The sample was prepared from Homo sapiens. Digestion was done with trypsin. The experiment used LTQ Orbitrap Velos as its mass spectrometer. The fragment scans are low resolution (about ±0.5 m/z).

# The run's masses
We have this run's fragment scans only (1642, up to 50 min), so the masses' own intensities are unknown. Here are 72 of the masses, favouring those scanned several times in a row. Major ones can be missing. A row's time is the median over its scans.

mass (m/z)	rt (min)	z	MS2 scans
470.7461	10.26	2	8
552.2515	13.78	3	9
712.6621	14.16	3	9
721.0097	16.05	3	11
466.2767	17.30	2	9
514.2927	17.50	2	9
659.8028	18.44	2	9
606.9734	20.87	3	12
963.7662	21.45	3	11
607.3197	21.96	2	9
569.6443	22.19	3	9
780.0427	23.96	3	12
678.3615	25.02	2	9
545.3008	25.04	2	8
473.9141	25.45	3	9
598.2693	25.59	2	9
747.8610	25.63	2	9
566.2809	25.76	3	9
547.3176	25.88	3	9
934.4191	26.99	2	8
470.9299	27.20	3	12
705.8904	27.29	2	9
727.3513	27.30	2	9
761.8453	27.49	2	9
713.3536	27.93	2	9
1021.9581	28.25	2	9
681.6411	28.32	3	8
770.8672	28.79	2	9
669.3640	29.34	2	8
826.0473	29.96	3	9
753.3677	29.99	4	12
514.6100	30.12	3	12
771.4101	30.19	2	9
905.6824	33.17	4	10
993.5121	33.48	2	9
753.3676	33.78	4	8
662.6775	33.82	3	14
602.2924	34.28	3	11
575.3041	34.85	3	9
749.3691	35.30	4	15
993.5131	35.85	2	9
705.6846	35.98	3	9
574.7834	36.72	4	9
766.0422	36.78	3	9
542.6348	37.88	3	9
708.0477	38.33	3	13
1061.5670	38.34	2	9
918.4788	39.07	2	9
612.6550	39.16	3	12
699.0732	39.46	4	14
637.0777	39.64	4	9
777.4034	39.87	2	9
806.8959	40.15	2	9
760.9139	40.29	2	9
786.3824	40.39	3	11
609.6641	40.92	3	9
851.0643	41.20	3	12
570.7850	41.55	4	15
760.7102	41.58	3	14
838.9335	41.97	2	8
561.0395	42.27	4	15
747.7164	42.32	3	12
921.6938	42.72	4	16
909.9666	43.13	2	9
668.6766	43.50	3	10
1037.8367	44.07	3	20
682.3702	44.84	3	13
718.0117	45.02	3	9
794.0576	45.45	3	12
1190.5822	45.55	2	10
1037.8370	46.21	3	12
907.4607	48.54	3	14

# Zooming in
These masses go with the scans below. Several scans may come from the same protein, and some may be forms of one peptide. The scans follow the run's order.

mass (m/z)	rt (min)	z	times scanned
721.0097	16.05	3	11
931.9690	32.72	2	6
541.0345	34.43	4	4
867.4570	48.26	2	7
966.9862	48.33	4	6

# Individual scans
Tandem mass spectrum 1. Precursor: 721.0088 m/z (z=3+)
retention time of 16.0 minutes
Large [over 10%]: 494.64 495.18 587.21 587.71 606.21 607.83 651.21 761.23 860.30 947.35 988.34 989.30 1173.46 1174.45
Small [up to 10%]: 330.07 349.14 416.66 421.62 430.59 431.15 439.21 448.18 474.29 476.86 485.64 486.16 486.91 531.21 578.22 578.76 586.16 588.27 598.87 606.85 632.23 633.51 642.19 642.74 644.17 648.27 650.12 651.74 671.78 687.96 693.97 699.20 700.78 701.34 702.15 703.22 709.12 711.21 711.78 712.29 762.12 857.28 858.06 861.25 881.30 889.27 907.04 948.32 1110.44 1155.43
Possible identities: no peptide assigned

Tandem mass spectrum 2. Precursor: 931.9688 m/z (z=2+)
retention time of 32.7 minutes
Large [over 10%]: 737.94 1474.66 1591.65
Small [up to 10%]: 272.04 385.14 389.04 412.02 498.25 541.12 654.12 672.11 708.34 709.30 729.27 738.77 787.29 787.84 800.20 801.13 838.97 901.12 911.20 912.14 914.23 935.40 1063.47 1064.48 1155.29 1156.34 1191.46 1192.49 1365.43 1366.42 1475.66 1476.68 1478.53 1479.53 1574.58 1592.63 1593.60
Possible identities: {"GECVPGEQEPEPILIPR": "near certain"}
Source protein: Protein AMBP (AMBP, P02760)
Annotated peaks:
385.14,y3+
498.25,y4+
708.34,y6+
1063.47,y9+
1191.46,y10+
1474.66,y13+
737.94,y13++
787.29,y14++
389.04,b4+
672.11,b7+
800.20,b8+
1155.29,b11+
1365.43,b13+
1478.53,b14+
1591.65,b15+
654.12,b7-H2O+
911.20,b9-H2O+
1574.58,b15-NH3+
709.30,y6+ isotope
801.13,b8+ isotope
1064.48,y9+ isotope
1156.34,b11+ isotope
1192.49,y10+ isotope
1366.42,b13+ isotope
1475.66,y13+ isotope
1479.53,b14+ isotope
1592.63,b15+ isotope

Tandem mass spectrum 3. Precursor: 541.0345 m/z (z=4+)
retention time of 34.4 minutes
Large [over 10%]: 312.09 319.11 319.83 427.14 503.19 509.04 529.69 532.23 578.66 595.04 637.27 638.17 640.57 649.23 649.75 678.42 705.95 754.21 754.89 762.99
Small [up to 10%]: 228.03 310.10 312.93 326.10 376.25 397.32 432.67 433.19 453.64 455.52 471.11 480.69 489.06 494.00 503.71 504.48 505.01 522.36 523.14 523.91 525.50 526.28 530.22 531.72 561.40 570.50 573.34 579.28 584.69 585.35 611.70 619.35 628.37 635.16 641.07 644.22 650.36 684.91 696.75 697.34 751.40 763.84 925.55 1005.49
Possible identities: {"GAIHREELVYELNPLDHR": "near certain"}
Source protein: Complement C4-A (C4A, P0C0L4) (or a close relative)
Annotated peaks:
312.09,y2+
427.14,y3+
637.27,y5+
319.11,y5++
751.40,y6+
376.25,y6++
578.66,y9++
628.37,y10++
684.91,y11++
595.04,y14+++
678.42,y16+++
453.64,b8++
1005.49,b9+
503.19,b9++
584.69,b10++
649.23,b11++
705.95,b12++
762.99,b13++
509.04,b13+++
925.55,b16++
640.57,b11-H2O++ or y15+++
754.21,b13-H2O++ or b13-NH3++
638.17,y5+ isotope

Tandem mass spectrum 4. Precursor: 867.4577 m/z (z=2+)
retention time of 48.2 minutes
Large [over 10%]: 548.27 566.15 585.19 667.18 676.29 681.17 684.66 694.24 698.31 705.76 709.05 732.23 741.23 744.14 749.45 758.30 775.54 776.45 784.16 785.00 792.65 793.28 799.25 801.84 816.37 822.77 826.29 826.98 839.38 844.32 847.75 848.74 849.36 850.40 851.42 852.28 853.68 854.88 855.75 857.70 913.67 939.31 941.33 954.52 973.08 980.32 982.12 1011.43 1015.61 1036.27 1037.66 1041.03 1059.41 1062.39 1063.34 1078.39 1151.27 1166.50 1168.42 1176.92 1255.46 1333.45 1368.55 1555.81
Possible identities: {"NVKENIQDNISLFSL": "near certain"}
Source protein: Inter-alpha-trypsin inhibitor heavy chain H2 (ITIH2, P19823)
Annotated peaks:
566.15,y5+
793.28,y7+
1036.27,y9+
585.19,b5+
698.31,b6+
826.29,b7+
941.33,b8+
1168.42,b10+
1255.46,b11+
1368.55,b12+
758.30,b13++
801.84,b14++
681.17,b6-NH3+

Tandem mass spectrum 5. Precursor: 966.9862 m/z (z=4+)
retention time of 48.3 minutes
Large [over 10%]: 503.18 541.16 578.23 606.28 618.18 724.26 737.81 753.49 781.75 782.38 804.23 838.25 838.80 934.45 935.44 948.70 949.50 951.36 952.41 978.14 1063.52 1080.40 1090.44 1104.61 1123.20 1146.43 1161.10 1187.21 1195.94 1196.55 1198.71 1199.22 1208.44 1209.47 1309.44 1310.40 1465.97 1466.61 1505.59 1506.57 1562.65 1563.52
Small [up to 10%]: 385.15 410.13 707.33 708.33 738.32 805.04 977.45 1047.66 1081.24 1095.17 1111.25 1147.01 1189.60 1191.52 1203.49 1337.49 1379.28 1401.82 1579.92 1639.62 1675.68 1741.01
Against scan 2, this peptide measures about 2001.99 Da heavier. The peaks in common include scan 2's y3+, y6+, y9+, y10+ and y13++.
Possible identities: {"VVAQGVGIPEDSIFTM[Oxidation]ADRGECVPGEQEPEPILIPR": "very likely"}
Source protein: Protein AMBP (AMBP, P02760)
Annotated peaks:
385.15,y3+
708.33,y6+
934.45,y8+
1063.52,y9+
1191.52,y10+
737.81,y13++
1104.61,y30+++
724.26,b8+
1095.17,b21++
1146.43,b22++
1195.94,b23++
1337.49,b26++
1401.82,b27++
1466.61,b28++
1741.01,b33++
1047.66,b11-H2O+
1187.21,b23-H2O++
935.44,y8+ isotope

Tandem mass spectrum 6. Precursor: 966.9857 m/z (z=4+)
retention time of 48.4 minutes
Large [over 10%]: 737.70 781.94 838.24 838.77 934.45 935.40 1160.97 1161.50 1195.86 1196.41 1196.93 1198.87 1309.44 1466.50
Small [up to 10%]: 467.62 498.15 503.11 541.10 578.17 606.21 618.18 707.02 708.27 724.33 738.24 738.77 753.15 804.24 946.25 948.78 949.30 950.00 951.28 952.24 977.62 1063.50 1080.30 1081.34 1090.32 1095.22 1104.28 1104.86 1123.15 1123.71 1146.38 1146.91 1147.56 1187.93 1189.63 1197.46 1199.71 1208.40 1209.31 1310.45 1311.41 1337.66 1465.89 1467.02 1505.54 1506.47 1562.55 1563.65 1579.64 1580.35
Same precursor as scan 5 and at about the same time. The peaks in common include scan 5's b8+, b21++, b23++, b26++, b28++, y8+, y9+ and y13++.
Possible identities: {"VVAQGVGIPEDSIFTM[Oxidation]ADRGECVPGEQEPEPILIPR": "very likely"}
Source protein: Protein AMBP (AMBP, P02760)
Annotated peaks:
934.45,y8+
1063.50,y9+
737.70,y13++
838.77,y15++
724.33,b8+
1095.22,b21++
1195.86,b23++
1337.66,b26++
1466.50,b28++
935.40,y8+ isotope

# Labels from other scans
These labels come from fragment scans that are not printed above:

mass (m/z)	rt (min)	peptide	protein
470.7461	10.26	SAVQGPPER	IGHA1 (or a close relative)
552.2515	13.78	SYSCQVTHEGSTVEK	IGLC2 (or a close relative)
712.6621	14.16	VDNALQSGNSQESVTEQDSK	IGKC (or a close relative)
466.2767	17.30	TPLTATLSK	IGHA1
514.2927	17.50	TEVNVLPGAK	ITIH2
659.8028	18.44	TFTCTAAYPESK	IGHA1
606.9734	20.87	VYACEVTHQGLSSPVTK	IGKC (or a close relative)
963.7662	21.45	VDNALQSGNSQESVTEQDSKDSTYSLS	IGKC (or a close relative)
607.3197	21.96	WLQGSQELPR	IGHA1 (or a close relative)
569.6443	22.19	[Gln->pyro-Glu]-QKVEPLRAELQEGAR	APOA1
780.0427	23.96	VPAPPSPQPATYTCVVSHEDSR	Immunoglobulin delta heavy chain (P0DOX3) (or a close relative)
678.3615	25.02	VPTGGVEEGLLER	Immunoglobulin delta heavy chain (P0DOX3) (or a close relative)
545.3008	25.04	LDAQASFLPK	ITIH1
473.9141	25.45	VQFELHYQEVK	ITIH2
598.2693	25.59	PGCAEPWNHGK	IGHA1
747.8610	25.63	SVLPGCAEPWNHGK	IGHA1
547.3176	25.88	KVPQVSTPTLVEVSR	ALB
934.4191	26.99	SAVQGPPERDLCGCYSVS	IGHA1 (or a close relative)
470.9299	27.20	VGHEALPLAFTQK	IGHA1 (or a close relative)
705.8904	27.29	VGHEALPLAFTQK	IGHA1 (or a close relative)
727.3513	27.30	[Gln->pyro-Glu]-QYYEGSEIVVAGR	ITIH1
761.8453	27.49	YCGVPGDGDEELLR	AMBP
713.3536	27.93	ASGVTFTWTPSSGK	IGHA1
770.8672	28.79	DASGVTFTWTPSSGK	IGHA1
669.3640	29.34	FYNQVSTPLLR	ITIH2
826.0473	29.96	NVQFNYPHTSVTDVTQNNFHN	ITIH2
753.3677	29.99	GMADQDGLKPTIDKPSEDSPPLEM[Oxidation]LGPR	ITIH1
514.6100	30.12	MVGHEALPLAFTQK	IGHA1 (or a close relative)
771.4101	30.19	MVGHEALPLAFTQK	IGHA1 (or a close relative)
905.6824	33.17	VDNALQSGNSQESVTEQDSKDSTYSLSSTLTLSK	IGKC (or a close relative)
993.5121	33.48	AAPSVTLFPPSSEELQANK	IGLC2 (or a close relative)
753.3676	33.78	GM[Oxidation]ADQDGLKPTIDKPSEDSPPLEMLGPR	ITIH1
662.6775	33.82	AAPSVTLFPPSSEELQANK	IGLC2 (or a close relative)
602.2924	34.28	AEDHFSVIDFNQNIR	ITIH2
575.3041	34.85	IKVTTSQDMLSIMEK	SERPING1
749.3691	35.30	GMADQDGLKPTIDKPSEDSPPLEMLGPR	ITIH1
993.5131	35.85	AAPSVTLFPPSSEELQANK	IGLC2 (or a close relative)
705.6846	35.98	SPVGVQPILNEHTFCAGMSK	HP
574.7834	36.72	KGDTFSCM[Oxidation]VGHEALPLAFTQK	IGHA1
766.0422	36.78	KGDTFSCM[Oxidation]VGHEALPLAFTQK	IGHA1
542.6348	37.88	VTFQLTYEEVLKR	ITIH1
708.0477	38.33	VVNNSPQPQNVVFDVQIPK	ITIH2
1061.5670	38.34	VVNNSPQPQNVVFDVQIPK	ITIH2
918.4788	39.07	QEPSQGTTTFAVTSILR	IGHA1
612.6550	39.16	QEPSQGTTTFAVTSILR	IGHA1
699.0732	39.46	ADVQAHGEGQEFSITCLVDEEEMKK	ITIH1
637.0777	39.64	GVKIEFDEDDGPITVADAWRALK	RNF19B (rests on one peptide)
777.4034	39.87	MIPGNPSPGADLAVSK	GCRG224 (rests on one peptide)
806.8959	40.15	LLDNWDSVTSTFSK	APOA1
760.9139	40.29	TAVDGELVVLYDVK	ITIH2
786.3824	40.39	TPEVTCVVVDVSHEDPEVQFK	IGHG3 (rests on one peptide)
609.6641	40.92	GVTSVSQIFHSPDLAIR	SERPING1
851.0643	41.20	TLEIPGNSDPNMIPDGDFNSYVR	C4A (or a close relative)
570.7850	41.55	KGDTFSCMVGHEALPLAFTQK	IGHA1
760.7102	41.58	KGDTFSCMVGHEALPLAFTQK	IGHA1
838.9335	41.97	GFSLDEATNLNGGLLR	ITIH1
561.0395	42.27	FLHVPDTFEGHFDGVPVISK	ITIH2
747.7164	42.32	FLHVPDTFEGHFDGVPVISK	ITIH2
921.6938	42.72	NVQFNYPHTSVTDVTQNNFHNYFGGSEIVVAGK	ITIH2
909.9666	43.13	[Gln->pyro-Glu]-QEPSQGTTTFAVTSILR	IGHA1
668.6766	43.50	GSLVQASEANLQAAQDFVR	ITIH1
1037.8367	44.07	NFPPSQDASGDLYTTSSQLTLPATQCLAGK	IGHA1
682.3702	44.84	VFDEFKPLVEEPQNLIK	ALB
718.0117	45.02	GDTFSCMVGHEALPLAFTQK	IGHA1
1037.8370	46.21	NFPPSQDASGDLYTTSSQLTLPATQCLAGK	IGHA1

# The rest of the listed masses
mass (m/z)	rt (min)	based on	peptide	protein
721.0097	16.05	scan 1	unlabelled	-
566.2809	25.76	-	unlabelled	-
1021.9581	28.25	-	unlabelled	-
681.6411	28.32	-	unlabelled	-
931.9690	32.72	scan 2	GECVPGEQEPEPILIPR	AMBP
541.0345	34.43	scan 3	GAIHREELVYELNPLDHR	C4A (or a close relative)
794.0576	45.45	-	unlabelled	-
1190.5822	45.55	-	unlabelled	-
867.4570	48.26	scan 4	NVKENIQDNISLFSL	ITIH2
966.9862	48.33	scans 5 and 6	VVAQGVGIPEDSIFTM[Oxidation]ADRGECVPGEQEPEPILIPR	AMBP
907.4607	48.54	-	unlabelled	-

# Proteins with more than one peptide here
- Scans 2, 5 and 6: 2 peptides of Protein AMBP (AMBP, P02760). These scans cover residues 167-202 of its 352 residues.